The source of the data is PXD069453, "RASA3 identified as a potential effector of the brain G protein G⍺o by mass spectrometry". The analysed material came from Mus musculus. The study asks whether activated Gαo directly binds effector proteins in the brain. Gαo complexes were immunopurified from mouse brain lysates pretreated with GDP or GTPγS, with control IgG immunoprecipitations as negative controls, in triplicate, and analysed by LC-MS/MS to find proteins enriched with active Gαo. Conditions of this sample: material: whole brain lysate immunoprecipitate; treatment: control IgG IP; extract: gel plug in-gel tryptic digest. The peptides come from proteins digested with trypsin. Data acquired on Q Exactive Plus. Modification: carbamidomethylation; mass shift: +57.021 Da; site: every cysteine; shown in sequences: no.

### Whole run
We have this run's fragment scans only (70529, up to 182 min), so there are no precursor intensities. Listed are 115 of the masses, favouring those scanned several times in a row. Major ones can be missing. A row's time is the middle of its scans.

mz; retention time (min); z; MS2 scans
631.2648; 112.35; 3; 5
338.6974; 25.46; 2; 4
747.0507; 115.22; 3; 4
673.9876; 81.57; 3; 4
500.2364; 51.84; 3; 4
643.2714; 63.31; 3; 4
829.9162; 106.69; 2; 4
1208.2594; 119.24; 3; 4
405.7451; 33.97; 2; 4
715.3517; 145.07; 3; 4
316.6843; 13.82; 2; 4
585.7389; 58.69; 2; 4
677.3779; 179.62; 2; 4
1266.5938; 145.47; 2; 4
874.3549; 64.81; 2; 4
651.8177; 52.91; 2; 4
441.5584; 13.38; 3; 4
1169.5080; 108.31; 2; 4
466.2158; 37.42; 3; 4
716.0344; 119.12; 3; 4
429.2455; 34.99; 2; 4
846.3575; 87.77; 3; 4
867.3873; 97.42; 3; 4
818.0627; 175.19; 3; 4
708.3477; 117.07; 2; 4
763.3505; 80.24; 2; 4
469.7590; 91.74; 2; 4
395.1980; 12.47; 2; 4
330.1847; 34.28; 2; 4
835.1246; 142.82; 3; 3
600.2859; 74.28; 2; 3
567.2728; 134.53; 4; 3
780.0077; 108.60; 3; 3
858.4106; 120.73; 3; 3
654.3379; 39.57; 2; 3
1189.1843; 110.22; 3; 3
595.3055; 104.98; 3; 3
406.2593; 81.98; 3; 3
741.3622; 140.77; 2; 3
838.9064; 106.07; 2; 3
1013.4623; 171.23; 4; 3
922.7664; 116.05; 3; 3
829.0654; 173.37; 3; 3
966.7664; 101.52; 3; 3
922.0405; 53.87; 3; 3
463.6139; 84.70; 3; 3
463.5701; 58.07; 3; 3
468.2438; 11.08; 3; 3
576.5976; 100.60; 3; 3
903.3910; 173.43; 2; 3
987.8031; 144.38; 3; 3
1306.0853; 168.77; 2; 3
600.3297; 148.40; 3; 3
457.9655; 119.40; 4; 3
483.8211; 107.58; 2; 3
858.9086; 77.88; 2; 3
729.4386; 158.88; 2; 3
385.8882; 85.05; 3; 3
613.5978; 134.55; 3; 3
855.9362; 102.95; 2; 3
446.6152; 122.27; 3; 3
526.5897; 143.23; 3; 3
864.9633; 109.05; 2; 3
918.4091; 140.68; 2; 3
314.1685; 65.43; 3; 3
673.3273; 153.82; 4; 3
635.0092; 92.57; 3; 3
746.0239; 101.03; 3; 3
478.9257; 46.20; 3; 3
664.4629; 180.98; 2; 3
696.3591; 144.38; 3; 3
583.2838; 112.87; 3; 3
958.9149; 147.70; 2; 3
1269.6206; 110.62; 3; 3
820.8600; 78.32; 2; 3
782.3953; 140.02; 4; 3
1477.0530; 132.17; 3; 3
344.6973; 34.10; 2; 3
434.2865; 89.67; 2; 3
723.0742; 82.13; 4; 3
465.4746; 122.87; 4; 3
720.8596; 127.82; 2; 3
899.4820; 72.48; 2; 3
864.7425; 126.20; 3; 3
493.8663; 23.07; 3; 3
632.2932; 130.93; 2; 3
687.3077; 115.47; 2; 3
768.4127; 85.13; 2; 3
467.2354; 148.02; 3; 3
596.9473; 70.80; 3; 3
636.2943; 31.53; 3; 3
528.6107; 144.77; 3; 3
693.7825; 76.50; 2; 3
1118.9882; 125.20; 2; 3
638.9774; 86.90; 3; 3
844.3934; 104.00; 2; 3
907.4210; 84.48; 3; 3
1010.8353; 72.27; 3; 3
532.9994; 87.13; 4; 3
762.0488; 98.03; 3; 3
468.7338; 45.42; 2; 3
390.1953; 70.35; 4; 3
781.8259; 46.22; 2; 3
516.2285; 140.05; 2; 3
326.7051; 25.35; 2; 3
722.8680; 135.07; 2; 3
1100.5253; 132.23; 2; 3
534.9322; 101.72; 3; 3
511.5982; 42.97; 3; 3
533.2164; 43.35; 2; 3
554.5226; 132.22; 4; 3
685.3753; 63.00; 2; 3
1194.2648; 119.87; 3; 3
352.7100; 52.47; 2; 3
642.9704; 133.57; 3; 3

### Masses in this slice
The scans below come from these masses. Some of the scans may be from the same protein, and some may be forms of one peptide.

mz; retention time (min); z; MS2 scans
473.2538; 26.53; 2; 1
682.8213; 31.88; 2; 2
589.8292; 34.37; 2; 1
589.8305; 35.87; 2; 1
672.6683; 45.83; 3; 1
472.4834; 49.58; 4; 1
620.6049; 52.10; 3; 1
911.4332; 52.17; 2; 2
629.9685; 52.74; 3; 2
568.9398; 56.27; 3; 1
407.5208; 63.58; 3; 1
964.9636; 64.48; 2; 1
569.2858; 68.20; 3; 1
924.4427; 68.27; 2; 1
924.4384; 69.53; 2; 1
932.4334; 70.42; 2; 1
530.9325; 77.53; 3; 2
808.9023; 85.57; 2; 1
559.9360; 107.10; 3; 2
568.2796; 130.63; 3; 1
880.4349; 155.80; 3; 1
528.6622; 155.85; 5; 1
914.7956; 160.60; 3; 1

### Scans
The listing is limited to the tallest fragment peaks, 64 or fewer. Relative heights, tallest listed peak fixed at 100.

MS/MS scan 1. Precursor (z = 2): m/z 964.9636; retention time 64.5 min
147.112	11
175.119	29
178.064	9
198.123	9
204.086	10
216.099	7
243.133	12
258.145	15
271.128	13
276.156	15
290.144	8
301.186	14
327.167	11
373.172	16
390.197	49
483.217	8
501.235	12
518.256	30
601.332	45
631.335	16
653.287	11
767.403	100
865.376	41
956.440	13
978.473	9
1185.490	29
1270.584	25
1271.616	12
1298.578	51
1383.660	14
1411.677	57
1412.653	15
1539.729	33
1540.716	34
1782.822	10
Sequence: [Acetyl]-VEEEEERNQILQNEK [85%]
From: Myosin-10 (Myh10, Q61879)
Peak labels:
147.112	11	y1
175.119	29	unassigned
178.064	9	unassigned
198.123	9	unassigned
204.086	10	unassigned
216.099	7	unassigned
243.133	12	a2
258.145	15	y2-H2O
271.128	13	b2
276.156	15	y2
290.144	8	unassigned
301.186	14	unassigned
327.167	11	unassigned
373.172	16	y3-NH3
390.197	49	y3
483.217	8	unassigned
501.235	12	y4-NH3
518.256	30	y4
601.332	45	unassigned
631.335	16	y5
653.287	11	unassigned
767.403	100	unassigned
865.376	41	unassigned
956.440	13	precursor-NH3++
978.473	9	unassigned
1185.490	29	b9
1270.584	25	a10
1271.616	12	unassigned
1298.578	51	b10
1383.660	14	y11-NH3
1411.677	57	b11
1412.653	15	unassigned
1539.729	33	b12
1540.716	34	unassigned
1782.822	10	b14

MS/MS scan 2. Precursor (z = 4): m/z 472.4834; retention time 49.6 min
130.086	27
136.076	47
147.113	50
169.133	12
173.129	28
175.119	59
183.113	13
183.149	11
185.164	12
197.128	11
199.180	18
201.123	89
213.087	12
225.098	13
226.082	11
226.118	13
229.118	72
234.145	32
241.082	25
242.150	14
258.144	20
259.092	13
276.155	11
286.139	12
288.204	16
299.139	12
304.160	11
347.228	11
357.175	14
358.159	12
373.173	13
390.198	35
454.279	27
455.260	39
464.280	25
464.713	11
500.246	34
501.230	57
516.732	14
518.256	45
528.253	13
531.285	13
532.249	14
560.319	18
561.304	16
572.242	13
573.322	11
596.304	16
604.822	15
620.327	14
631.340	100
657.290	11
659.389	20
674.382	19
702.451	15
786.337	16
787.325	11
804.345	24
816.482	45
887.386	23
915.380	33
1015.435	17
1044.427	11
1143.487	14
Against scan 1, the neutral mass is about 42.01 Da lighter. Shared peaks include scan 1's y1, y2, y3, y4 and y5. Moved by the same mass: scan 1's b2 to 229.118, b9 to 1143.487.
Sequence: VEEEEERNQILQNEK [99%]
From: Myosin-10 (Myh10, Q61879)
Peak labels:
130.086	27	y1-NH3
136.076	47	unassigned
147.113	50	y1
169.133	12	unassigned
173.129	28	unassigned
175.119	59	unassigned
183.113	13	unassigned
183.149	11	unassigned
185.164	12	unassigned
197.128	11	unassigned
199.180	18	unassigned
201.123	89	a2
213.087	12	unassigned
225.098	13	unassigned
226.082	11	unassigned
226.118	13	unassigned
229.118	72	b2
234.145	32	unassigned
241.082	25	internal-EE-H2O
242.150	14	internal-QI
258.144	20	y2-H2O
259.092	13	internal-EE
276.155	11	y2
286.139	12	unassigned
288.204	16	unassigned
299.139	12	unassigned
304.160	11	unassigned
347.228	11	unassigned
357.175	14	unassigned
358.159	12	b3
373.173	13	y3-NH3
390.198	35	y3
454.279	27	unassigned
455.260	39	unassigned
464.280	25	unassigned
464.713	11	unassigned
500.246	34	y4-H2O
501.230	57	y4-NH3
516.732	14	unassigned
518.256	45	y4
528.253	13	internal-ERNQ
531.285	13	unassigned
532.249	14	unassigned
560.319	18	unassigned
561.304	16	unassigned
572.242	13	b9++
573.322	11	unassigned
596.304	16	unassigned
604.822	15	unassigned
620.327	14	unassigned
631.340	100	y5
657.290	11	unassigned
659.389	20	unassigned
674.382	19	unassigned
702.451	15	unassigned
786.337	16	unassigned
787.325	11	unassigned
804.345	24	unassigned
816.482	45	unassigned
887.386	23	unassigned
915.380	33	unassigned
1015.435	17	b8
1044.427	11	unassigned
1143.487	14	b9

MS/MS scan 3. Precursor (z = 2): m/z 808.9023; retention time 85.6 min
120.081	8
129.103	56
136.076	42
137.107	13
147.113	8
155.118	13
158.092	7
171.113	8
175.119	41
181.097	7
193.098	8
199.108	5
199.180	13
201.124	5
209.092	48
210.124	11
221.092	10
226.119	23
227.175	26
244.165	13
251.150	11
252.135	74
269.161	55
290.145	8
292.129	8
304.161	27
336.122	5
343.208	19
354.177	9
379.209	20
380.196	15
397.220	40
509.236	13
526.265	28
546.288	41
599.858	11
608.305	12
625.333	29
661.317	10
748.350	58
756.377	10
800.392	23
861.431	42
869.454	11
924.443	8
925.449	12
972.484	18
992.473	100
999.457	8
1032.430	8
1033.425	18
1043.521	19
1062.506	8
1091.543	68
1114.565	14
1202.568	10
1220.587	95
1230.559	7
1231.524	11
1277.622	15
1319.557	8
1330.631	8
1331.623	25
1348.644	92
Sequence: [Delta:H(2)C(2)]-NKQEVMISDLEER [90%]
From: Myosin-10 (Myh10, Q61879)
Peak labels:
120.081	8	unassigned
129.103	56	unassigned
136.076	42	unassigned
137.107	13	unassigned
147.113	8	unassigned
155.118	13	unassigned
158.092	7	y1-NH3
171.113	8	unassigned
175.119	41	y1
181.097	7	unassigned
193.098	8	unassigned
199.108	5	unassigned
199.180	13	unassigned
201.124	5	internal-IS
209.092	48	unassigned
210.124	11	unassigned
221.092	10	unassigned
226.119	23	unassigned
227.175	26	unassigned
244.165	13	unassigned
251.150	11	b2-H2O
252.135	74	b2-NH3
269.161	55	b2
290.145	8	unassigned
292.129	8	unassigned
304.161	27	y2
336.122	5	unassigned
343.208	19	unassigned
354.177	9	unassigned
379.209	20	b3-H2O
380.196	15	b3-NH3
397.220	40	b3
509.236	13	b4-NH3
526.265	28	b4
546.288	41	y4
599.858	11	unassigned
608.305	12	b5-NH3
625.333	29	b5
661.317	10	y5
748.350	58	y6
756.377	10	b6
800.392	23	precursor-NH3++
861.431	42	y7
869.454	11	b7
924.443	8	unassigned
925.449	12	unassigned
972.484	18	unassigned
992.473	100	y8
999.457	8	unassigned
1032.430	8	unassigned
1033.425	18	unassigned
1043.521	19	unassigned
1062.506	8	unassigned
1091.543	68	y9
1114.565	14	unassigned
1202.568	10	y10-H2O
1220.587	95	y10
1230.559	7	unassigned
1231.524	11	unassigned
1277.622	15	unassigned
1319.557	8	unassigned
1330.631	8	y11-H2O
1331.623	25	y11-NH3
1348.644	92	y11

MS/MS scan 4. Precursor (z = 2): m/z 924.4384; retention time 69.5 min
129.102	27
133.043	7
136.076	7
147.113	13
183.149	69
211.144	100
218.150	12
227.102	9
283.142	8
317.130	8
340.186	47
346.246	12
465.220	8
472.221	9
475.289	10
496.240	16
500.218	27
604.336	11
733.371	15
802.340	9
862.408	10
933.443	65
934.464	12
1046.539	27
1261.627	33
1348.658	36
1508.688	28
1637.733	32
Sequence: [Delta:H(2)C(2)]-IAECSSQLAEEEEKAK [90%]
From: Myosin-10 (Myh10, Q61879)
Peak labels:
129.102	27	y1-H2O
133.043	7	imm C(cam)
136.076	7	unassigned
147.113	13	y1
183.149	69	a2
211.144	100	b2
218.150	12	y2
227.102	9	unassigned
283.142	8	unassigned
317.130	8	unassigned
340.186	47	b3
346.246	12	y3
465.220	8	unassigned
472.221	9	a4
475.289	10	y4
496.240	16	unassigned
500.218	27	b4
604.336	11	unassigned
733.371	15	y6
802.340	9	b7
862.408	10	y7
933.443	65	y8
934.464	12	unassigned
1046.539	27	y9
1261.627	33	y11
1348.658	36	y12
1508.688	28	y13
1637.733	32	y14

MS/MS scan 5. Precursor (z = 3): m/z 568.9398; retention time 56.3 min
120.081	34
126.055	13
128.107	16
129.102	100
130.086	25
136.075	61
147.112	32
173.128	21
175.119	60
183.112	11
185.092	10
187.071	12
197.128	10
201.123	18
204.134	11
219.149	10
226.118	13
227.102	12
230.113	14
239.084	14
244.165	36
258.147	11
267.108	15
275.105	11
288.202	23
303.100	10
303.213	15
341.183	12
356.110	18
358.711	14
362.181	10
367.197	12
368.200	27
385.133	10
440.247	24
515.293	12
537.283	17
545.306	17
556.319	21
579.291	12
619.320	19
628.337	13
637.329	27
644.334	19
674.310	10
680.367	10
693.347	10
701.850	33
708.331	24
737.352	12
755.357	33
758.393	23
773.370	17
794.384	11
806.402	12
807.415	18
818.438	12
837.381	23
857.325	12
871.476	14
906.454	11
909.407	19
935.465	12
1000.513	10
Sequence: [Gln->pyro-Glu]-QTKVEGELEEM[Oxidation]ERK [99%]
From: Myosin-10 (Myh10, Q61879)
Peak labels:
120.081	34	unassigned
126.055	13	unassigned
128.107	16	unassigned
129.102	100	y1-H2O
130.086	25	y1-NH3
136.075	61	unassigned
147.112	32	y1
173.128	21	unassigned
175.119	60	unassigned
183.112	11	unassigned
185.092	10	a2
187.071	12	unassigned
197.128	10	unassigned
201.123	18	unassigned
204.134	11	unassigned
219.149	10	unassigned
226.118	13	unassigned
227.102	12	unassigned
230.113	14	unassigned
239.084	14	unassigned
244.165	36	unassigned
258.147	11	unassigned
267.108	15	unassigned
275.105	11	unassigned
288.202	23	unassigned
303.100	10	unassigned
303.213	15	y2
341.183	12	b3
356.110	18	unassigned
358.711	14	unassigned
362.181	10	unassigned
367.197	12	unassigned
368.200	27	unassigned
385.133	10	unassigned
440.247	24	b4
515.293	12	y4-CH4SO
537.283	17	unassigned
545.306	17	unassigned
556.319	21	unassigned
579.291	12	y4
619.320	19	unassigned
628.337	13	unassigned
637.329	27	unassigned
644.334	19	y5-CH4SO
674.310	10	y11-NH3++
680.367	10	unassigned
693.347	10	unassigned
701.850	33	unassigned
708.331	24	y5
737.352	12	b7-H2O
755.357	33	b7
758.393	23	unassigned
773.370	17	unassigned
794.384	11	unassigned
806.402	12	unassigned
807.415	18	unassigned
818.438	12	unassigned
837.381	23	y6
857.325	12	unassigned
871.476	14	unassigned
906.454	11	unassigned
909.407	19	unassigned
935.465	12	unassigned
1000.513	10	unassigned

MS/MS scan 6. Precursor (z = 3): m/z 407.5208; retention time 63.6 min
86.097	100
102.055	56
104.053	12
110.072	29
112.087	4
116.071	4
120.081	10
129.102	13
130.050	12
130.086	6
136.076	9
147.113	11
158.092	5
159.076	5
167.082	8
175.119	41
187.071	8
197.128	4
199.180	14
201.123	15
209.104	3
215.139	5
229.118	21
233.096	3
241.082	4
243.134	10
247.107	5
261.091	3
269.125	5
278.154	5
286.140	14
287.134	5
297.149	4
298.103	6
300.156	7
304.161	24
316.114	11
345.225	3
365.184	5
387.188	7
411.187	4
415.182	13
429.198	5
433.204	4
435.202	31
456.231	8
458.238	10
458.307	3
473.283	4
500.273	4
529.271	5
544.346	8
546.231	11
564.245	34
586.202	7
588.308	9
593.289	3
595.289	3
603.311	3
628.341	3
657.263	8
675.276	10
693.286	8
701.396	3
Sequence: VEGELEEMER [99%]
From: Myosin-10 (Myh10, Q61879)
Peak labels:
86.097	100	imm L/I
102.055	56	imm E
104.053	12	imm M
110.072	29	unassigned
112.087	4	imm R-NH3
116.071	4	unassigned
120.081	10	unassigned
129.102	13	unassigned
130.050	12	unassigned
130.086	6	unassigned
136.076	9	unassigned
147.113	11	unassigned
158.092	5	y1-NH3
159.076	5	internal-EG-CO
167.082	8	unassigned
175.119	41	y1
187.071	8	internal-EG
197.128	4	unassigned
199.180	14	unassigned
201.123	15	a2
209.104	3	unassigned
215.139	5	internal-EL-CO
229.118	21	b2
233.096	3	internal-EM-CO
241.082	4	unassigned
243.134	10	internal-EL
247.107	5	unassigned
261.091	3	internal-EM
269.125	5	unassigned
278.154	5	unassigned
286.140	14	b3
287.134	5	y2-NH3
297.149	4	unassigned
298.103	6	internal-EGE-H2O
300.156	7	internal-GEL
304.161	24	y2
316.114	11	internal-EGE
345.225	3	unassigned
365.184	5	unassigned
387.188	7	a4
411.187	4	unassigned
415.182	13	b4
429.198	5	internal-EGEL
433.204	4	unassigned
435.202	31	y3
456.231	8	unassigned
458.238	10	unassigned
458.307	3	unassigned
473.283	4	unassigned
500.273	4	unassigned
529.271	5	unassigned
544.346	8	unassigned
546.231	11	y4-H2O
564.245	34	y4
586.202	7	unassigned
588.308	9	unassigned
593.289	3	unassigned
595.289	3	unassigned
603.311	3	unassigned
628.341	3	unassigned
657.263	8	unassigned
675.276	10	y5-H2O
693.286	8	y5
701.396	3	unassigned

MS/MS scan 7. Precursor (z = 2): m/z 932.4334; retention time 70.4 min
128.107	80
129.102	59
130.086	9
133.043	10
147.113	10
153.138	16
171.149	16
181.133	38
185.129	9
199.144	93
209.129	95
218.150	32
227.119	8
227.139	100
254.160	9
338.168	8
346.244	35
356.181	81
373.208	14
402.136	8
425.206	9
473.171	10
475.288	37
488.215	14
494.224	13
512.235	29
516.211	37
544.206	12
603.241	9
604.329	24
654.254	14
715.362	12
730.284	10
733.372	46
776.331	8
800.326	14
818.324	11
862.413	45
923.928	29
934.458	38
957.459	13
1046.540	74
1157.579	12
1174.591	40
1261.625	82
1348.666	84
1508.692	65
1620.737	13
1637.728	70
Against scan 4, this peptide measures about 15.99 Da heavier. Shared peaks include that scan's y4, y6, y7, y9, y11, y12, y13 and y14. Shifted by that mass: scan 4's b2 to 227.139, b3 to 356.181, b4 to 516.211.
Sequence: [Acetyl]-IAECSSQLAEEEEKAK [90%]
From: Myosin-10 (Myh10, Q61879)
Peak labels:
128.107	80	a1
129.102	59	y1-H2O
130.086	9	y1-NH3
133.043	10	imm C(cam)
147.113	10	y1
153.138	16	unassigned
171.149	16	unassigned
181.133	38	unassigned
185.129	9	internal-LA
199.144	93	a2
209.129	95	b2-H2O
218.150	32	y2
227.119	8	unassigned
227.139	100	b2
254.160	9	unassigned
338.168	8	b3-H2O
346.244	35	y3
356.181	81	b3
373.208	14	unassigned
402.136	8	unassigned
425.206	9	unassigned
473.171	10	unassigned
475.288	37	y4
488.215	14	a4
494.224	13	unassigned
512.235	29	unassigned
516.211	37	b4
544.206	12	unassigned
603.241	9	b5
604.329	24	y5
654.254	14	unassigned
715.362	12	y6-H2O
730.284	10	unassigned
733.372	46	y6
776.331	8	unassigned
800.326	14	b7-H2O
818.324	11	unassigned
862.413	45	y7
923.928	29	precursor-NH3++
934.458	38	unassigned
957.459	13	unassigned
1046.540	74	y9
1157.579	12	unassigned
1174.591	40	y10
1261.625	82	y11
1348.666	84	y12
1508.692	65	y13
1620.737	13	unassigned
1637.728	70	y14

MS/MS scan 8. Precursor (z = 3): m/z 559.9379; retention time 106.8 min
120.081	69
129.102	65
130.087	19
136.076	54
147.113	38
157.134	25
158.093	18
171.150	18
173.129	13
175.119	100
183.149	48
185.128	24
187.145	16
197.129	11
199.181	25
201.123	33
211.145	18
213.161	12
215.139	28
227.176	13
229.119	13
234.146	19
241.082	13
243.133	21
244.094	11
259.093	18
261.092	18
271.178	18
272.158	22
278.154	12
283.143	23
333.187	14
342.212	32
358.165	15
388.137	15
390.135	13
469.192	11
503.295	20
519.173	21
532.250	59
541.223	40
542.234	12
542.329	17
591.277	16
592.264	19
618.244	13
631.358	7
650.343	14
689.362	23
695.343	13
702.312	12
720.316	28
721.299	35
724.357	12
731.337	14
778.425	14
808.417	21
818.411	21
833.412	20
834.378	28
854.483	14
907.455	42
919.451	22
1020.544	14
Sequence: MEEEVLLLEDQNSK with an M+1 precursor [90%]
From: Myosin-10 (Myh10, Q61879)
Peak labels:
120.081	69	unassigned
129.102	65	y1-H2O
130.087	19	y1-NH3
136.076	54	unassigned
147.113	38	y1
157.134	25	unassigned
158.093	18	unassigned
171.150	18	unassigned
173.129	13	unassigned
175.119	100	unassigned
183.149	48	unassigned
185.128	24	unassigned
187.145	16	unassigned
197.129	11	unassigned
199.181	25	unassigned
201.123	33	unassigned
211.145	18	unassigned
213.161	12	unassigned
215.139	28	unassigned
227.176	13	unassigned
229.119	13	unassigned
234.146	19	y2
241.082	13	unassigned
243.133	21	unassigned
244.094	11	unassigned
259.093	18	unassigned
261.092	18	b2
271.178	18	unassigned
272.158	22	unassigned
278.154	12	unassigned
283.143	23	unassigned
333.187	14	unassigned
342.212	32	unassigned
358.165	15	unassigned
388.137	15	unassigned
390.135	13	b3
469.192	11	unassigned
503.295	20	unassigned
519.173	21	b4
532.250	59	unassigned
541.223	40	unassigned
542.234	12	unassigned
542.329	17	unassigned
591.277	16	y5
592.264	19	unassigned
618.244	13	b5
631.358	7	unassigned
650.343	14	unassigned
689.362	23	unassigned
695.343	13	unassigned
702.312	12	y6-H2O
720.316	28	y6
721.299	35	unassigned
724.357	12	unassigned
731.337	14	b6
778.425	14	unassigned
808.417	21	unassigned
818.411	21	unassigned
833.412	20	y7
834.378	28	unassigned
854.483	14	unassigned
907.455	42	unassigned
919.451	22	unassigned
1020.544	14	unassigned

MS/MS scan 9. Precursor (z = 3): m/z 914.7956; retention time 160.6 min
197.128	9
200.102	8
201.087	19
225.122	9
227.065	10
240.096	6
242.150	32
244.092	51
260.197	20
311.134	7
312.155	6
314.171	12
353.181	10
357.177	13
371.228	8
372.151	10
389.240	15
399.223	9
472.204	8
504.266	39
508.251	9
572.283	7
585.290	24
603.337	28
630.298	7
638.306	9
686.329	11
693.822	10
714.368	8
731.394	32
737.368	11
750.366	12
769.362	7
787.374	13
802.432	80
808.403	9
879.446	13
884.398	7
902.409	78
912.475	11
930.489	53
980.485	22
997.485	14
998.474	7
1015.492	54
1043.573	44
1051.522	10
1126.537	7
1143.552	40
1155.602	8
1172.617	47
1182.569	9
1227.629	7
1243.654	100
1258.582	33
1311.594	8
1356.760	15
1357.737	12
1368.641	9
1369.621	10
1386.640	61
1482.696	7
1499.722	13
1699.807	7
Sequence: [Acetyl]-KLDGETTDLQDQIAELQAQVDELK [65%]
From: Myosin-10 (Myh10, Q61879), if the peptide is right
Peak labels:
197.128	9	unassigned
200.102	8	internal-QA
201.087	19	internal-AE
225.122	9	unassigned
227.065	10	unassigned
240.096	6	unassigned
242.150	32	internal-LQ
244.092	51	internal-QD
260.197	20	y2
311.134	7	unassigned
312.155	6	unassigned
314.171	12	internal-IAE
353.181	10	unassigned
357.177	13	internal-DLQ
371.228	8	a3
372.151	10	internal-QDQ
389.240	15	y3
399.223	9	b3
472.204	8	internal-DLQD
504.266	39	y4
508.251	9	b9++
572.283	7	b10++
585.290	24	b5
603.337	28	y5
630.298	7	unassigned
638.306	9	unassigned
686.329	11	b6
693.822	10	b12++
714.368	8	y6-NH3
731.394	32	y6
737.368	11	unassigned
750.366	12	b13++
769.362	7	unassigned
787.374	13	unassigned
802.432	80	y7
808.403	9	unassigned
879.446	13	unassigned
884.398	7	b8-H2O
902.409	78	b8
912.475	11	y8-H2O
930.489	53	y8
980.485	22	unassigned
997.485	14	b9-H2O
998.474	7	b9-NH3
1015.492	54	b9
1043.573	44	y9
1051.522	10	unassigned
1126.537	7	b10-NH3
1143.552	40	b10
1155.602	8	unassigned
1172.617	47	y10
1182.569	9	unassigned
1227.629	7	unassigned
1243.654	100	y11
1258.582	33	b11
1311.594	8	unassigned
1356.760	15	unassigned
1357.737	12	unassigned
1368.641	9	b12-H2O
1369.621	10	b12-NH3
1386.640	61	b12
1482.696	7	b13-NH3
1499.722	13	b13
1699.807	7	b15

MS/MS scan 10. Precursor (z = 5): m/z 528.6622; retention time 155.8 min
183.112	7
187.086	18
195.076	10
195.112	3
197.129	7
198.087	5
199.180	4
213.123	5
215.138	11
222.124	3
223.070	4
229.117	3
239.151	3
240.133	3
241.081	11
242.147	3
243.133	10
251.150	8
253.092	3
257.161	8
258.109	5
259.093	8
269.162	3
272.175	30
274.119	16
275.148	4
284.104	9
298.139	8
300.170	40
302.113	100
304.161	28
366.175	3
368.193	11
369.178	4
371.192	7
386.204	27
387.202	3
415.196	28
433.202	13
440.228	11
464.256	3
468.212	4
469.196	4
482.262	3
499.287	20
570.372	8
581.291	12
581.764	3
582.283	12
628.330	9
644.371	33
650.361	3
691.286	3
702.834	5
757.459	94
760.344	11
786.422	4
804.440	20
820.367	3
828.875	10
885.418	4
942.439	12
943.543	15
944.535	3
Sequence: KQELEEILHDLESRVEEEEER [99%]
From: Myosin-10 (Myh10, Q61879)
Peak labels:
183.112	7	unassigned
187.086	18	unassigned
195.076	10	unassigned
195.112	3	unassigned
197.129	7	unassigned
198.087	5	unassigned
199.180	4	unassigned
213.123	5	unassigned
215.138	11	unassigned
222.124	3	unassigned
223.070	4	unassigned
229.117	3	unassigned
239.151	3	b2-H2O
240.133	3	b2-NH3
241.081	11	unassigned
242.147	3	unassigned
243.133	10	unassigned
251.150	8	unassigned
253.092	3	unassigned
257.161	8	b2
258.109	5	unassigned
259.093	8	unassigned
269.162	3	unassigned
272.175	30	unassigned
274.119	16	unassigned
275.148	4	unassigned
284.104	9	unassigned
298.139	8	unassigned
300.170	40	unassigned
302.113	100	unassigned
304.161	28	y2
366.175	3	internal-LHD
368.193	11	b3-H2O
369.178	4	b3-NH3
371.192	7	internal-QEL
386.204	27	b3
387.202	3	unassigned
415.196	28	y3-H2O
433.202	13	y3
440.228	11	unassigned
464.256	3	unassigned
468.212	4	unassigned
469.196	4	unassigned
482.262	3	b4-NH3
499.287	20	b4
570.372	8	unassigned
581.291	12	unassigned
581.764	3	y9++
582.283	12	unassigned
628.330	9	b5
644.371	33	unassigned
650.361	3	unassigned
691.286	3	y5
702.834	5	y11++
757.459	94	unassigned
760.344	11	y12++
786.422	4	unassigned
804.440	20	unassigned
820.367	3	y13-NH3++
828.875	10	y13++
885.418	4	y14++
942.439	12	unassigned
943.543	15	unassigned
944.535	3	unassigned

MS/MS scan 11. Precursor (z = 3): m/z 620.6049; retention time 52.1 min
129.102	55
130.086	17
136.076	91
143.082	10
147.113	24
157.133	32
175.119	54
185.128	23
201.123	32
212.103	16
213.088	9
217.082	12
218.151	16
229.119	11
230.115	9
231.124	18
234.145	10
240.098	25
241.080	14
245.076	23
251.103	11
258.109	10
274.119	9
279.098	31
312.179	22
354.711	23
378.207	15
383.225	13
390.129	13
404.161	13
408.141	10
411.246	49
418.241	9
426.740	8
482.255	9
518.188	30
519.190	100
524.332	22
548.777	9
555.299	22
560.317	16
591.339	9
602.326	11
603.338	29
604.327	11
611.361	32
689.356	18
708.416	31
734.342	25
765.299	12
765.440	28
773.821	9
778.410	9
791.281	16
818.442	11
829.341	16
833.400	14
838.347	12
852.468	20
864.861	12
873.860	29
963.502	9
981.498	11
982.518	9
Sequence: IAECSSQLAEEEEKAK + a calcium ion in place of two protons (+37.947 Da) (site open) [40%]
From: Myosin-10 (Myh10, Q61879), if the peptide is right
Peak labels:
129.102	55	y1-H2O
130.086	17	y1-NH3
136.076	91	unassigned
143.082	10	unassigned
147.113	24	y1
157.133	32	a2
175.119	54	unassigned
185.128	23	b2
201.123	32	y2-NH3
212.103	16	unassigned
213.088	9	unassigned
217.082	12	unassigned
218.151	16	y2
229.119	11	unassigned
230.115	9	unassigned
231.124	18	unassigned
234.145	10	unassigned
240.098	25	unassigned
241.080	14	unassigned
245.076	23	unassigned
251.103	11	unassigned
258.109	10	unassigned
274.119	9	unassigned
279.098	31	unassigned
312.179	22	unassigned
354.711	23	unassigned
378.207	15	unassigned
383.225	13	unassigned
390.129	13	unassigned
404.161	13	unassigned
408.141	10	unassigned
411.246	49	unassigned
418.241	9	unassigned
426.740	8	unassigned
482.255	9	unassigned
518.188	30	unassigned
519.190	100	unassigned
524.332	22	unassigned
548.777	9	unassigned
555.299	22	unassigned
560.317	16	unassigned
591.339	9	unassigned
602.326	11	unassigned
603.338	29	unassigned
604.327	11	y5
611.361	32	unassigned
689.356	18	unassigned
708.416	31	unassigned
734.342	25	unassigned
765.299	12	y13-NH3++
765.440	28	unassigned
773.821	9	y13++
778.410	9	unassigned
791.281	16	unassigned
818.442	11	unassigned
829.341	16	y14-H2O++
833.400	14	unassigned
838.347	12	y14++
852.468	20	unassigned
864.861	12	y15-H2O++
873.860	29	y15++
963.502	9	unassigned
981.498	11	unassigned
982.518	9	unassigned

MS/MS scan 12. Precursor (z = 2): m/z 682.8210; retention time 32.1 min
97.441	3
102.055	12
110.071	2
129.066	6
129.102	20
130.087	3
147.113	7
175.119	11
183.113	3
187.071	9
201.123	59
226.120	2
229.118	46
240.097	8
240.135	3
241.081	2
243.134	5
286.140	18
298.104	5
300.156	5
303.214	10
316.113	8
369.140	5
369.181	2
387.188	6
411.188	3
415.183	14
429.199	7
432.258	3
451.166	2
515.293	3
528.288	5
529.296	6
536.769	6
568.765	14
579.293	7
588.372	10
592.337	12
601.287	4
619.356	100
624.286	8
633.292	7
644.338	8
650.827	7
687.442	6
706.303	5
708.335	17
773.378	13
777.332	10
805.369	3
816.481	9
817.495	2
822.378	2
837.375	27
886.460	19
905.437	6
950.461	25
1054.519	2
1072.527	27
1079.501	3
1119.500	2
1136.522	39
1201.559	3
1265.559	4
Relative to scan 6, this peptide measures about 144.09 Da heavier. Recurring here: that scan's b2, b3 and b4. Moved by the same mass: scan 6's y3 to 579.293 (y4 here), y4 to 708.335 (y5 here), y5 to 837.375 (y6 here).
Sequence: VEGELEEM[Oxidation]ERK [99%]
From: Myosin-10 (Myh10, Q61879)
Peak labels:
97.441	3	unassigned
102.055	12	imm E
110.071	2	unassigned
129.066	6	unassigned
129.102	20	y1-H2O
130.087	3	y1-NH3
147.113	7	y1
175.119	11	unassigned
183.113	3	unassigned
187.071	9	internal-EG
201.123	59	a2
226.120	2	unassigned
229.118	46	b2
240.097	8	unassigned
240.135	3	unassigned
241.081	2	unassigned
243.134	5	internal-EL
286.140	18	b3
298.104	5	internal-EGE-H2O
300.156	5	internal-GEL
303.214	10	y2
316.113	8	internal-EGE
369.140	5	unassigned
369.181	2	unassigned
387.188	6	a4
411.188	3	unassigned
415.183	14	b4
429.199	7	internal-EGEL
432.258	3	y3
451.166	2	unassigned
515.293	3	y4-CH4SO
528.288	5	unassigned
529.296	6	unassigned
536.769	6	y9-CH4SO++
568.765	14	y9++
579.293	7	y4
588.372	10	unassigned
592.337	12	unassigned
601.287	4	y10-CH4SO++
619.356	100	unassigned
624.286	8	y10-H2O++
633.292	7	y10++
644.338	8	y5-CH4SO
650.827	7	precursor-CH4SO++
687.442	6	unassigned
706.303	5	unassigned
708.335	17	y5
773.378	13	y6-CH4SO
777.332	10	unassigned
805.369	3	unassigned
816.481	9	unassigned
817.495	2	unassigned
822.378	2	unassigned
837.375	27	y6
886.460	19	y7-CH4SO
905.437	6	unassigned
950.461	25	y7
1054.519	2	unassigned
1072.527	27	y9-CH4SO
1079.501	3	y8
1119.500	2	y9-NH3
1136.522	39	y9
1201.559	3	unassigned
1265.559	4	y10

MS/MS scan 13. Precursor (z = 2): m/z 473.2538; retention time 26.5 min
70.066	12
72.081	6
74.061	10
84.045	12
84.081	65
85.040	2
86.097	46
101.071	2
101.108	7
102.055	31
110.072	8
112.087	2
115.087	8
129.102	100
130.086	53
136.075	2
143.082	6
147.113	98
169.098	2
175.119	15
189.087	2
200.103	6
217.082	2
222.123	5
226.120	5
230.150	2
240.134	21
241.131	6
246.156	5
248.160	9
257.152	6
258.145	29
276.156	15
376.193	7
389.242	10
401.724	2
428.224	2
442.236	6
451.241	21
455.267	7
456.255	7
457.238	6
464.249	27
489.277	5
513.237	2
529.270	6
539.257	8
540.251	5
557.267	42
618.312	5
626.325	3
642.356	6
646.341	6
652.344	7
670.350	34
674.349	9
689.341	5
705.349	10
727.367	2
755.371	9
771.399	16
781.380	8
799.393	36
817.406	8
Sequence: [Acetyl]-TRQELEK [85%]
From: Myosin-10 (Myh10, Q61879)
Peak labels:
70.066	12	unassigned
72.081	6	unassigned
74.061	10	imm T
84.045	12	imm E-H2O
84.081	65	imm K-NH3
85.040	2	unassigned
86.097	46	imm L/I
101.071	2	imm Q
101.108	7	imm K
102.055	31	imm E
110.072	8	unassigned
112.087	2	imm R-NH3
115.087	8	unassigned
129.102	100	y1-H2O
130.086	53	y1-NH3
136.075	2	unassigned
143.082	6	unassigned
147.113	98	y1
169.098	2	unassigned
175.119	15	unassigned
189.087	2	unassigned
200.103	6	unassigned
217.082	2	unassigned
222.123	5	unassigned
226.120	5	unassigned
230.150	2	unassigned
240.134	21	unassigned
241.131	6	unassigned
246.156	5	unassigned
248.160	9	unassigned
257.152	6	unassigned
258.145	29	y2-H2O
276.156	15	y2
376.193	7	unassigned
389.242	10	y3
401.724	2	y6++
428.224	2	b3
442.236	6	unassigned
451.241	21	unassigned
455.267	7	unassigned
456.255	7	unassigned
457.238	6	unassigned
464.249	27	precursor-H2O++
489.277	5	unassigned
513.237	2	unassigned
529.270	6	a4
539.257	8	b4-H2O
540.251	5	unassigned
557.267	42	b4
618.312	5	unassigned
626.325	3	unassigned
642.356	6	a5
646.341	6	y5
652.344	7	b5-H2O
670.350	34	b5
674.349	9	unassigned
689.341	5	unassigned
705.349	10	unassigned
727.367	2	unassigned
755.371	9	unassigned
771.399	16	a6
781.380	8	b6-H2O
799.393	36	b6
817.406	8	unassigned

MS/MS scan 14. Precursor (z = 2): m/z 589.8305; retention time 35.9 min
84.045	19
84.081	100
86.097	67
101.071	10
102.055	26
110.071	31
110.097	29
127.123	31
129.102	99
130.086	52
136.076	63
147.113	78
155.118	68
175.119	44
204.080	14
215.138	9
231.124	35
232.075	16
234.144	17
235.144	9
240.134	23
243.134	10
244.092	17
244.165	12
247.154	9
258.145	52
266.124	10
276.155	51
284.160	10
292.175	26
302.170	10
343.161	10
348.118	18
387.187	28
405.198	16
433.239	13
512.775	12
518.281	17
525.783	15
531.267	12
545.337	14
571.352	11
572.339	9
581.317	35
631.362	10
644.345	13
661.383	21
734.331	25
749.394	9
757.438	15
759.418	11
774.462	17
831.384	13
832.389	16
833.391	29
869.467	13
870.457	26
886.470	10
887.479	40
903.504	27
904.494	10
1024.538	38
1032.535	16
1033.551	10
Sequence: [Delta:H(2)C(2)]-KHQQLLEEK [90%]
From: Myosin-10 (Myh10, Q61879)
Peak labels:
84.045	19	imm E-H2O
84.081	100	imm K-NH3
86.097	67	imm L/I
101.071	10	imm Q
102.055	26	imm E
110.071	31	imm H
110.097	29	unassigned
127.123	31	a1
129.102	99	y1-H2O
130.086	52	y1-NH3
136.076	63	unassigned
147.113	78	y1
155.118	68	b1
175.119	44	unassigned
204.080	14	unassigned
215.138	9	internal-LE-CO
231.124	35	unassigned
232.075	16	unassigned
234.144	17	unassigned
235.144	9	unassigned
240.134	23	unassigned
243.134	10	internal-LE
244.092	17	unassigned
244.165	12	unassigned
247.154	9	unassigned
258.145	52	y2-H2O
266.124	10	internal-HQ
276.155	51	y2
284.160	10	unassigned
292.175	26	b2
302.170	10	unassigned
343.161	10	unassigned
348.118	18	unassigned
387.187	28	y3-H2O
405.198	16	y3
433.239	13	unassigned
512.775	12	y8++
518.281	17	y4
525.783	15	unassigned
531.267	12	b4-NH3
545.337	14	unassigned
571.352	11	unassigned
572.339	9	unassigned
581.317	35	precursor-NH3++
631.362	10	y5
644.345	13	b5-NH3
661.383	21	b5
734.331	25	unassigned
749.394	9	unassigned
757.438	15	b6-NH3
759.418	11	y6
774.462	17	b6
831.384	13	unassigned
832.389	16	unassigned
833.391	29	unassigned
869.467	13	y7-H2O
870.457	26	y7-NH3
886.470	10	b7-NH3
887.479	40	y7
903.504	27	b7
904.494	10	unassigned
1024.538	38	y8
1032.535	16	b8
1033.551	10	unassigned

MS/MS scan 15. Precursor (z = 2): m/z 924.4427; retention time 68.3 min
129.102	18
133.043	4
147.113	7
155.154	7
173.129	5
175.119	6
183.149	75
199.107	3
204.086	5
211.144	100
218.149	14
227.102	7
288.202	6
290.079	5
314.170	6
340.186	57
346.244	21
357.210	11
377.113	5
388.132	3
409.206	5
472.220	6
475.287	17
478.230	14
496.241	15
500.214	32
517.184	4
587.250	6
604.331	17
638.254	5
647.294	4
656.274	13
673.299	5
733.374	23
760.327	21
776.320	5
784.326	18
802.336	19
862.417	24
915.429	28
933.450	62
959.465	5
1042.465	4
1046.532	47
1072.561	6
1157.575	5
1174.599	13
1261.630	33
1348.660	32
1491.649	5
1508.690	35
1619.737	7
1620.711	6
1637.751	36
Same precursor as scan 4. Recurring here: that scan's y4, y6, y7, y8, y9, y11, y12 and y13.
Sequence: [Delta:H(2)C(2)]-IAECSSQLAEEEEKAK [90%]
From: Myosin-10 (Myh10, Q61879)
Peak labels:
129.102	18	y1-H2O
133.043	4	imm C(cam)
147.113	7	y1
155.154	7	unassigned
173.129	5	unassigned
175.119	6	unassigned
183.149	75	a2
199.107	3	unassigned
204.086	5	unassigned
211.144	100	b2
218.149	14	y2
227.102	7	unassigned
288.202	6	unassigned
290.079	5	internal-EC
314.170	6	internal-LAE
340.186	57	b3
346.244	21	y3
357.210	11	unassigned
377.113	5	internal-ECS
388.132	3	internal-EEE
409.206	5	unassigned
472.220	6	a4
475.287	17	y4
478.230	14	unassigned
496.241	15	unassigned
500.214	32	b4
517.184	4	unassigned
587.250	6	b5
604.331	17	y5
638.254	5	unassigned
647.294	4	unassigned
656.274	13	b6-H2O
673.299	5	unassigned
733.374	23	y6
760.327	21	unassigned
776.320	5	unassigned
784.326	18	b7-H2O
802.336	19	b7
862.417	24	y7
915.429	28	b8
933.450	62	y8
959.465	5	unassigned
1042.465	4	unassigned
1046.532	47	y9
1072.561	6	unassigned
1157.575	5	y10-NH3
1174.599	13	y10
1261.630	33	y11
1348.660	32	y12
1491.649	5	y13-NH3
1508.690	35	y13
1619.737	7	y14-H2O
1620.711	6	y14-NH3
1637.751	36	unassigned

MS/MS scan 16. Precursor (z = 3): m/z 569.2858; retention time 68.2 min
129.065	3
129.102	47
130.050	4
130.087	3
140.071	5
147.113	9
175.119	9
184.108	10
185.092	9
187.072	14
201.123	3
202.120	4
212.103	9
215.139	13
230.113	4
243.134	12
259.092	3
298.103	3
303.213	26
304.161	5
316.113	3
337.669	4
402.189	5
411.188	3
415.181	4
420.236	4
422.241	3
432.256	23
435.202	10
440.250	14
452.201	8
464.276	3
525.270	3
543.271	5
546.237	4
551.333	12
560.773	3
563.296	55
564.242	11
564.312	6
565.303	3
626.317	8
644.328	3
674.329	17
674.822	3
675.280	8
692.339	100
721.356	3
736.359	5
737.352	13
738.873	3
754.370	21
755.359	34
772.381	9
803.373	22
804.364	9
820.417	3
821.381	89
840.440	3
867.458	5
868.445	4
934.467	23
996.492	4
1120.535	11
Compared with scan 12, the neutral mass is about 341.21 Da heavier. Shared peaks include scan 12's y1, y2 and y3.
Sequence: QTKVEGELEEMERK [99%]
From: Myosin-10 (Myh10, Q61879)
Peak labels:
129.065	3	unassigned
129.102	47	y1-H2O
130.050	4	unassigned
130.087	3	y1-NH3
140.071	5	unassigned
147.113	9	y1
175.119	9	unassigned
184.108	10	unassigned
185.092	9	unassigned
187.072	14	internal-EG
201.123	3	unassigned
202.120	4	a2
212.103	9	b2-H2O
215.139	13	internal-EL-CO
230.113	4	b2
243.134	12	internal-EL
259.092	3	internal-EE
298.103	3	internal-EGE-H2O
303.213	26	y2
304.161	5	unassigned
316.113	3	internal-EGE
337.669	4	y5-H2O++
402.189	5	y6-H2O++
411.188	3	unassigned
415.181	4	internal-VEGE
420.236	4	unassigned
422.241	3	unassigned
432.256	23	y3
435.202	10	unassigned
440.250	14	b4-NH3
452.201	8	unassigned
464.276	3	unassigned
525.270	3	unassigned
543.271	5	unassigned
546.237	4	internal-EMER
551.333	12	unassigned
560.773	3	y9++
563.296	55	y4
564.242	11	unassigned
564.312	6	unassigned
565.303	3	unassigned
626.317	8	b6-NH3
644.328	3	unassigned
674.329	17	y5-H2O
674.822	3	y11++
675.280	8	unassigned
692.339	100	y5
721.356	3	unassigned
736.359	5	unassigned
737.352	13	unassigned
738.873	3	y12++
754.370	21	b7-H2O
755.359	34	b7-NH3
772.381	9	b7
803.373	22	y6-H2O
804.364	9	y6-NH3
820.417	3	unassigned
821.381	89	y6
840.440	3	unassigned
867.458	5	b8-H2O
868.445	4	b8-NH3
934.467	23	y7
996.492	4	b9-H2O
1120.535	11	y9

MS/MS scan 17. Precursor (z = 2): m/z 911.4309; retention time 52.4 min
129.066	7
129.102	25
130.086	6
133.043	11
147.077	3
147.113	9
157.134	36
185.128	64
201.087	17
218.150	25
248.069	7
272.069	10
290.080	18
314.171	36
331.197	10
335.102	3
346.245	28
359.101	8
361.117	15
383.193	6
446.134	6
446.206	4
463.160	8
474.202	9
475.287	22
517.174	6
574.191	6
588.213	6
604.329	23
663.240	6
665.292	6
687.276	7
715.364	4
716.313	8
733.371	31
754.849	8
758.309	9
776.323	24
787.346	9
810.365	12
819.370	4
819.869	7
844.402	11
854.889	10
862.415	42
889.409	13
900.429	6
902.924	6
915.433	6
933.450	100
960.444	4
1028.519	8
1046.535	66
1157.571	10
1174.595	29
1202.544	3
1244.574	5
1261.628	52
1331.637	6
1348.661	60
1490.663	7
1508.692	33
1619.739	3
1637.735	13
Relative to scan 4, the neutral mass is about 26.02 Da lighter. Shared peaks include that scan's y6, y7, y8, y9, y11, y12, y13 and y14. Shifted by that mass: that scan's b2 to 185.128, b3 to 314.171, b4 to 474.202, b7 to 776.323.
Sequence: IAECSSQLAEEEEKAK [99%]
From: Myosin-10 (Myh10, Q61879)
Peak labels:
129.066	7	unassigned
129.102	25	y1-H2O
130.086	6	y1-NH3
133.043	11	imm C(cam)
147.077	3	unassigned
147.113	9	y1
157.134	36	a2
185.128	64	b2
201.087	17	internal-AE
218.150	25	y2
248.069	7	internal-CS
272.069	10	internal-EC-H2O
290.080	18	internal-EC
314.171	36	b3
331.197	10	unassigned
335.102	3	internal-CSS
346.245	28	y3
359.101	8	unassigned
361.117	15	internal-AEC
383.193	6	unassigned
446.134	6	unassigned
446.206	4	a4
463.160	8	internal-CSSQ
474.202	9	b4
475.287	22	y4
517.174	6	unassigned
574.191	6	unassigned
588.213	6	unassigned
604.329	23	y5
663.240	6	unassigned
665.292	6	unassigned
687.276	7	unassigned
715.364	4	y6-H2O
716.313	8	unassigned
733.371	31	y6
754.849	8	y13++
758.309	9	b7-H2O
776.323	24	b7
787.346	9	unassigned
810.365	12	y14-H2O++
819.370	4	y14++
819.869	7	unassigned
844.402	11	y7-H2O
854.889	10	y15++
862.415	42	y7
889.409	13	b8
900.429	6	unassigned
902.924	6	precursor-NH3++
915.433	6	unassigned
933.450	100	y8
960.444	4	b9
1028.519	8	y9-H2O
1046.535	66	y9
1157.571	10	y10-NH3
1174.595	29	y10
1202.544	3	unassigned
1244.574	5	unassigned
1261.628	52	y11
1331.637	6	y12-NH3
1348.661	60	y12
1490.663	7	unassigned
1508.692	33	y13
1619.739	3	unassigned
1637.735	13	y14

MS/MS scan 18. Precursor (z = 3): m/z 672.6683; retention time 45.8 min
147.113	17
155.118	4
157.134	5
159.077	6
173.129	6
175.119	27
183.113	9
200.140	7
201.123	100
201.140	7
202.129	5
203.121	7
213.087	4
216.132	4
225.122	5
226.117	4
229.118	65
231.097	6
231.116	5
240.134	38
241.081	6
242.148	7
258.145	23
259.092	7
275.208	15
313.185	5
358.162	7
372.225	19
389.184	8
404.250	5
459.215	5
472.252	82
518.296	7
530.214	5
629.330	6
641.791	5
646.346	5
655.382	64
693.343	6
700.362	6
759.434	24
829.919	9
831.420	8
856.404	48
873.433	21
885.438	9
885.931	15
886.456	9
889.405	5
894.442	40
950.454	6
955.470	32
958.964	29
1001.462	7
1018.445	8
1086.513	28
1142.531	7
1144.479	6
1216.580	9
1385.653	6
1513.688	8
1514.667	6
Relative to scan 2, this peptide measures about 129.08 Da heavier. Recurring here: that scan's b2, b3 and y1.
Sequence: VEEEEERN[Deamidated]QILQNEKK [70%]; VEEEEERNQ[Deamidated]ILQNEKK [25%]
From: Myosin-10 (Myh10, Q61879)
Peak labels for the first candidate:
147.113	17	y1
155.118	4	unassigned
157.134	5	unassigned
159.077	6	unassigned
173.129	6	unassigned
175.119	27	unassigned
183.113	9	unassigned
200.140	7	unassigned
201.123	100	a2
201.140	7	unassigned
202.129	5	unassigned
203.121	7	unassigned
213.087	4	unassigned
216.132	4	unassigned
225.122	5	unassigned
226.117	4	unassigned
229.118	65	b2
231.097	6	unassigned
231.116	5	unassigned
240.134	38	unassigned
241.081	6	unassigned
242.148	7	unassigned
258.145	23	unassigned
259.092	7	unassigned
275.208	15	y2
313.185	5	unassigned
358.162	7	b3
372.225	19	unassigned
389.184	8	unassigned
404.250	5	y3
459.215	5	unassigned
472.252	82	unassigned
518.296	7	y4
530.214	5	unassigned
629.330	6	y5-NH3
641.791	5	unassigned
646.346	5	y5
655.382	64	unassigned
693.343	6	unassigned
700.362	6	unassigned
759.434	24	y6
829.919	9	y13++
831.420	8	unassigned
856.404	48	unassigned
873.433	21	unassigned
885.438	9	y14-H2O++
885.931	15	y14-NH3++
886.456	9	unassigned
889.405	5	unassigned
894.442	40	y14++
950.454	6	y15-NH3++
955.470	32	unassigned
958.964	29	y15++
1001.462	7	unassigned
1018.445	8	unassigned
1086.513	28	unassigned
1142.531	7	unassigned
1144.479	6	b9
1216.580	9	unassigned
1385.653	6	unassigned
1513.688	8	unassigned
1514.667	6	unassigned

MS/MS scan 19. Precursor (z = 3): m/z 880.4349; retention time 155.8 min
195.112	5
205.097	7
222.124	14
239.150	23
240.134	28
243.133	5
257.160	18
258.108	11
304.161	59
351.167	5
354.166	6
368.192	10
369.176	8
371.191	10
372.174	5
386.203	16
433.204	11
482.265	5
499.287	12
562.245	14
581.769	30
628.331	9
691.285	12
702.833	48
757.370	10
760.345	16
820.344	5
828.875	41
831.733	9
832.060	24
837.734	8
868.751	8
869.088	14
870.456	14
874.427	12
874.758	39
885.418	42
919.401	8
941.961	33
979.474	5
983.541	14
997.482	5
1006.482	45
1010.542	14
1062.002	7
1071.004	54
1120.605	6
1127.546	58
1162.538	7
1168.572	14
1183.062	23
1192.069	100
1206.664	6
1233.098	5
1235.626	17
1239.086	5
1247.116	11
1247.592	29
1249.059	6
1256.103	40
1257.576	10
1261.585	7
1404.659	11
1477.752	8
The same neutral mass as scan 10, in a different charge state and at about the same time. The peaks in common include scan 10's y2, y3, y5, y9++, y11++, y12++, y13++ and y14++.
Sequence: KQELEEILHDLESRVEEEEER [99%]
From: Myosin-10 (Myh10, Q61879)
Peak labels:
195.112	5	unassigned
205.097	7	unassigned
222.124	14	unassigned
239.150	23	b2-H2O
240.134	28	b2-NH3
243.133	5	internal-EL
257.160	18	b2
258.108	11	internal-QE
304.161	59	y2
351.167	5	unassigned
354.166	6	internal-ELE-H2O
368.192	10	b3-H2O
369.176	8	b3-NH3
371.191	10	internal-QEL
372.174	5	internal-ELE
386.203	16	b3
433.204	11	y3
482.265	5	b4-NH3
499.287	12	b4
562.245	14	y4
581.769	30	y9++
628.331	9	b5
691.285	12	y5
702.833	48	y11++
757.370	10	b6
760.345	16	y12++
820.344	5	unassigned
828.875	41	y13++
831.733	9	unassigned
832.060	24	unassigned
837.734	8	y20+++
868.751	8	unassigned
869.088	14	unassigned
870.456	14	b7
874.427	12	precursor-H2O+++
874.758	39	precursor-NH3+++
885.418	42	y14++
919.401	8	y7
941.961	33	y15++
979.474	5	unassigned
983.541	14	b8
997.482	5	y16-H2O++
1006.482	45	y16++
1010.542	14	unassigned
1062.002	7	y17-H2O++
1071.004	54	y17++
1120.605	6	b9
1127.546	58	y18++
1162.538	7	y9
1168.572	14	b19++
1183.062	23	y19-H2O++
1192.069	100	y19++
1206.664	6	unassigned
1233.098	5	unassigned
1235.626	17	b10
1239.086	5	unassigned
1247.116	11	unassigned
1247.592	29	y20-NH3++
1249.059	6	unassigned
1256.103	40	y20++
1257.576	10	unassigned
1261.585	7	unassigned
1404.659	11	y11
1477.752	8	b12

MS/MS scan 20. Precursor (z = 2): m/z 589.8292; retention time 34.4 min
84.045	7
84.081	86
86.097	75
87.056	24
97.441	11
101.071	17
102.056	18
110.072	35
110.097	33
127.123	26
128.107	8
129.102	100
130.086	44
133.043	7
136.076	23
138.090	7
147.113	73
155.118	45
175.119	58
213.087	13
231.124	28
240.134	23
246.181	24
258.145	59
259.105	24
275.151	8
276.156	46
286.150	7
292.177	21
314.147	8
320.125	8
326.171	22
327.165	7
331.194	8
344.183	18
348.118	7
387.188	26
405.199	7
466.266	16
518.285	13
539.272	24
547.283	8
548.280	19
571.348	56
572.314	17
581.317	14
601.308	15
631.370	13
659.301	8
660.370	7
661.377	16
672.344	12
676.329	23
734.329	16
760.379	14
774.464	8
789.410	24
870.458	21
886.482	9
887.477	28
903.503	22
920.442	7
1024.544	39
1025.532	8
Same precursor as scan 14. The peaks in common include scan 14's b7, y1, y2, y3, y4, y5, y7 and y8.
Sequence: [Delta:H(2)C(2)]-KHQQLLEEK [90%]
From: Myosin-10 (Myh10, Q61879)
Peak labels:
84.045	7	imm E-H2O
84.081	86	imm K-NH3
86.097	75	imm L/I
87.056	24	unassigned
97.441	11	unassigned
101.071	17	imm Q
102.056	18	imm E
110.072	35	imm H
110.097	33	unassigned
127.123	26	a1
128.107	8	unassigned
129.102	100	y1-H2O
130.086	44	y1-NH3
133.043	7	unassigned
136.076	23	unassigned
138.090	7	unassigned
147.113	73	y1
155.118	45	b1
175.119	58	unassigned
213.087	13	unassigned
231.124	28	unassigned
240.134	23	unassigned
246.181	24	unassigned
258.145	59	y2-H2O
259.105	24	unassigned
275.151	8	b2-NH3
276.156	46	y2
286.150	7	unassigned
292.177	21	b2
314.147	8	unassigned
320.125	8	unassigned
326.171	22	unassigned
327.165	7	unassigned
331.194	8	b5++
344.183	18	unassigned
348.118	7	unassigned
387.188	26	y3-H2O
405.199	7	y3
466.266	16	unassigned
518.285	13	y4
539.272	24	unassigned
547.283	8	unassigned
548.280	19	unassigned
571.348	56	unassigned
572.314	17	unassigned
581.317	14	precursor-NH3++
601.308	15	unassigned
631.370	13	y5
659.301	8	unassigned
660.370	7	unassigned
661.377	16	b5
672.344	12	unassigned
676.329	23	unassigned
734.329	16	unassigned
760.379	14	unassigned
774.464	8	b6
789.410	24	unassigned
870.458	21	y7-NH3
886.482	9	b7-NH3
887.477	28	y7
903.503	22	b7
920.442	7	unassigned
1024.544	39	y8
1025.532	8	unassigned

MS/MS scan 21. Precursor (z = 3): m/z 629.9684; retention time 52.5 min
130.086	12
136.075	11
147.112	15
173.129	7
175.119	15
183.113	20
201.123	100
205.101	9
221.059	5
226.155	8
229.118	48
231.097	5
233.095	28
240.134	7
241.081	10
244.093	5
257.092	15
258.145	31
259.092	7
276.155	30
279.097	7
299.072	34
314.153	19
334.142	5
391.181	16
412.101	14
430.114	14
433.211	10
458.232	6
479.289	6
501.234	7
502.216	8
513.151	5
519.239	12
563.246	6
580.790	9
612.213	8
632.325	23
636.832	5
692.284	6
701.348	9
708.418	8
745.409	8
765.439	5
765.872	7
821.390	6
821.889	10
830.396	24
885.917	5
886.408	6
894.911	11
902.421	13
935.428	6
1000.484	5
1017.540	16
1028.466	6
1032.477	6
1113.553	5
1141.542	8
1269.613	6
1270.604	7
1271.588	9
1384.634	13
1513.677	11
Relative to scan 2, this peptide measures about 0.98 Da heavier. The peaks in common include that scan's b2, y1 and y2. Shifted by that mass: scan 2's y3 to 391.181, y4 to 519.239, y5 to 632.325.
Sequence: VEEEEERNQILQN[Deamidated]EK [99%]
From: Myosin-10 (Myh10, Q61879)
Peak labels:
130.086	12	y1-NH3
136.075	11	unassigned
147.112	15	y1
173.129	7	unassigned
175.119	15	unassigned
183.113	20	unassigned
201.123	100	a2
205.101	9	unassigned
221.059	5	unassigned
226.155	8	unassigned
229.118	48	b2
231.097	5	internal-EE-CO
233.095	28	unassigned
240.134	7	unassigned
241.081	10	internal-EE-H2O
244.093	5	internal-QN[Deamidated]
257.092	15	unassigned
258.145	31	y2-H2O
259.092	7	internal-EE
276.155	30	y2
279.097	7	unassigned
299.072	34	unassigned
314.153	19	unassigned
334.142	5	unassigned
391.181	16	y3
412.101	14	unassigned
430.114	14	unassigned
433.211	10	unassigned
458.232	6	unassigned
479.289	6	unassigned
501.234	7	y4-H2O
502.216	8	y4-NH3
513.151	5	unassigned
519.239	12	y4
563.246	6	b9-H2O++
580.790	9	unassigned
612.213	8	unassigned
632.325	23	y5
636.832	5	y10++
692.284	6	unassigned
701.348	9	y11++
708.418	8	unassigned
745.409	8	y6
765.439	5	unassigned
765.872	7	y12++
821.390	6	y13-H2O++
821.889	10	y13-H2O++ isotope
830.396	24	y13++
885.917	5	y14-H2O++
886.408	6	y14-NH3++
894.911	11	y14++
902.421	13	unassigned
935.428	6	unassigned
1000.484	5	unassigned
1017.540	16	unassigned
1028.466	6	unassigned
1032.477	6	unassigned
1113.553	5	unassigned
1141.542	8	unassigned
1269.613	6	unassigned
1270.604	7	unassigned
1271.588	9	unassigned
1384.634	13	unassigned
1513.677	11	unassigned

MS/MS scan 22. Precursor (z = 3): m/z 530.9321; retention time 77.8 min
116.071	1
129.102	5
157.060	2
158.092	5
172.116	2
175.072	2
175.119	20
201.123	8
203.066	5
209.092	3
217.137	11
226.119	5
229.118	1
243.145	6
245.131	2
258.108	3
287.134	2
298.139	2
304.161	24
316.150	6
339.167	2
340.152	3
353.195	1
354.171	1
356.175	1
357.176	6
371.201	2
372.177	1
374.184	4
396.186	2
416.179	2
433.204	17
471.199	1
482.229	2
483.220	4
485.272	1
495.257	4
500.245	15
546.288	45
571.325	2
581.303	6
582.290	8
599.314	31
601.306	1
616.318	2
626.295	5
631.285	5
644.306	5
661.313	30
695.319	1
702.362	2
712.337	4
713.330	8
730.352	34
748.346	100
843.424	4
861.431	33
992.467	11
Compared with scan 3, this peptide measures about 26.02 Da lighter. Shared peaks include that scan's y1, y2, y4, y5, y6, y7 and y8. Shifted by that mass: scan 3's b2 to 243.145, b3 to 371.201, b4 to 500.245, b5 to 599.314, b6 to 730.352.
Sequence: NKQEVMISDLEER [99%]
From: Myosin-10 (Myh10, Q61879)
Peak labels:
116.071	1	unassigned
129.102	5	unassigned
157.060	2	unassigned
158.092	5	y1-NH3
172.116	2	unassigned
175.072	2	internal-SD-CO
175.119	20	y1
201.123	8	internal-IS
203.066	5	internal-SD
209.092	3	unassigned
217.137	11	internal-MI-CO
226.119	5	b2-NH3
229.118	1	internal-EV
243.145	6	b2
245.131	2	internal-MI
258.108	3	internal-QE
287.134	2	y2-NH3
298.139	2	internal-ISD-H2O
304.161	24	y2
316.150	6	internal-ISD
339.167	2	internal-QEV-H2O
340.152	3	unassigned
353.195	1	b3-H2O
354.171	1	unassigned
356.175	1	unassigned
357.176	6	internal-QEV
371.201	2	b3
372.177	1	internal-LEE
374.184	4	unassigned
396.186	2	unassigned
416.179	2	y3-NH3
433.204	17	y3
471.199	1	unassigned
482.229	2	unassigned
483.220	4	b4-NH3
485.272	1	internal-KQEV
495.257	4	unassigned
500.245	15	b4
546.288	45	y4
571.325	2	unassigned
581.303	6	b5-H2O
582.290	8	b5-NH3
599.314	31	b5
601.306	1	unassigned
616.318	2	unassigned
626.295	5	unassigned
631.285	5	unassigned
644.306	5	unassigned
661.313	30	y5
695.319	1	unassigned
702.362	2	a6
712.337	4	b6-H2O
713.330	8	b6-NH3
730.352	34	b6
748.346	100	y6
843.424	4	unassigned
861.431	33	y7
992.467	11	y8

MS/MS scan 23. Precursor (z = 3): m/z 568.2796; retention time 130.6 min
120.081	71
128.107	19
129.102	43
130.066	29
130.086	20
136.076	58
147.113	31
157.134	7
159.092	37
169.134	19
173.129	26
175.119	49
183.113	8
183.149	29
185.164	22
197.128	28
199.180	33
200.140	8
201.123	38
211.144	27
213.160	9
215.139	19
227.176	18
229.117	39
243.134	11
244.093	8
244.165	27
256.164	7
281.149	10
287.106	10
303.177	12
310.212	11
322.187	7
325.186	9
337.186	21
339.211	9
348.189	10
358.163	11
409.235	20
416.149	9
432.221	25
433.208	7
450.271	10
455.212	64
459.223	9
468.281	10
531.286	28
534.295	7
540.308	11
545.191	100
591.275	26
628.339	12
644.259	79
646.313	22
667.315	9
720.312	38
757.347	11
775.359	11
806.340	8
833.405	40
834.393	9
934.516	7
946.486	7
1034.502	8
Sequence: [Delta:H(2)C(2)]-MEEEVLLLEDQNSK [90%]
From: Myosin-10 (Myh10, Q61879)
Peak labels:
120.081	71	unassigned
128.107	19	unassigned
129.102	43	y1-H2O
130.066	29	unassigned
130.086	20	y1-NH3
136.076	58	unassigned
147.113	31	y1
157.134	7	unassigned
159.092	37	unassigned
169.134	19	unassigned
173.129	26	unassigned
175.119	49	unassigned
183.113	8	unassigned
183.149	29	unassigned
185.164	22	unassigned
197.128	28	unassigned
199.180	33	unassigned
200.140	8	unassigned
201.123	38	unassigned
211.144	27	unassigned
213.160	9	unassigned
215.139	19	unassigned
227.176	18	unassigned
229.117	39	unassigned
243.134	11	unassigned
244.093	8	unassigned
244.165	27	unassigned
256.164	7	unassigned
281.149	10	unassigned
287.106	10	b2
303.177	12	unassigned
310.212	11	unassigned
322.187	7	unassigned
325.186	9	unassigned
337.186	21	unassigned
339.211	9	unassigned
348.189	10	y3
358.163	11	internal-EEV
409.235	20	unassigned
416.149	9	b3
432.221	25	unassigned
433.208	7	unassigned
450.271	10	unassigned
455.212	64	unassigned
459.223	9	y4-NH3
468.281	10	unassigned
531.286	28	unassigned
534.295	7	unassigned
540.308	11	unassigned
545.191	100	b4
591.275	26	y5
628.339	12	unassigned
644.259	79	b5
646.313	22	unassigned
667.315	9	unassigned
720.312	38	y6
757.347	11	b6
775.359	11	unassigned
806.340	8	unassigned
833.405	40	y7
834.393	9	unassigned
934.516	7	unassigned
946.486	7	y8
1034.502	8	unassigned

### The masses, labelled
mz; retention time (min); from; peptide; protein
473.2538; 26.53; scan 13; [Acetyl]-TRQELEK; Myh10
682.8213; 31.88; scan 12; VEGELEEM[Oxidation]ERK; Myh10
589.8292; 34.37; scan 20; [Delta:H(2)C(2)]-KHQQLLEEK; Myh10
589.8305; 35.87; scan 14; [Delta:H(2)C(2)]-KHQQLLEEK; Myh10
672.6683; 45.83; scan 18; VEEEEERN[Deamidated]QILQNEKK (site uncertain); Myh10
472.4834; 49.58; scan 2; VEEEEERNQILQNEK; Myh10
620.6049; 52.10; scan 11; IAECSSQLAEEEEKAK plus a calcium ion in place of two protons (+37.947 Da), site not determined (only a guess); Myh10, if the peptide is right
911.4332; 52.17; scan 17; IAECSSQLAEEEEKAK; Myh10
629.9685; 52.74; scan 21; VEEEEERNQILQN[Deamidated]EK; Myh10
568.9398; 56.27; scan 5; [Gln->pyro-Glu]-QTKVEGELEEM[Oxidation]ERK; Myh10
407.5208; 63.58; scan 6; VEGELEEMER; Myh10
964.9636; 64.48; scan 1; [Acetyl]-VEEEEERNQILQNEK; Myh10
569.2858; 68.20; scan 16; QTKVEGELEEMERK; Myh10
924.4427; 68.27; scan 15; [Delta:H(2)C(2)]-IAECSSQLAEEEEKAK; Myh10
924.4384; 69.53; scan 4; [Delta:H(2)C(2)]-IAECSSQLAEEEEKAK; Myh10
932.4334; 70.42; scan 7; [Acetyl]-IAECSSQLAEEEEKAK; Myh10
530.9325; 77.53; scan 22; NKQEVMISDLEER; Myh10
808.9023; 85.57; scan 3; [Delta:H(2)C(2)]-NKQEVMISDLEER; Myh10
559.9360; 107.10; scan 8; MEEEVLLLEDQNSK with an M+1 precursor; Myh10
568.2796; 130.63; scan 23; [Delta:H(2)C(2)]-MEEEVLLLEDQNSK; Myh10
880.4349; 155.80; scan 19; KQELEEILHDLESRVEEEEER; Myh10
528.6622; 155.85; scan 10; KQELEEILHDLESRVEEEEER; Myh10
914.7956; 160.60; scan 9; [Acetyl]-KLDGETTDLQDQIAELQAQVDELK (uncertain); Myh10, if the peptide is right

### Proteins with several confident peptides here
- Scans 1, 2, 3, 4, 5, 6, 7, 8, 10, 12, 13, 14, 15, 16, 17, 18, 19, 20, 21, 22 and 23: 11 peptides of Myosin-10 (Myh10, Q61879). These scans cover residues 868-889, 917-946, 983-996, 1008-1023, 1030-1042 and 1049-1055 of its 1976 residues. Scans 9 and 11 may belong here too.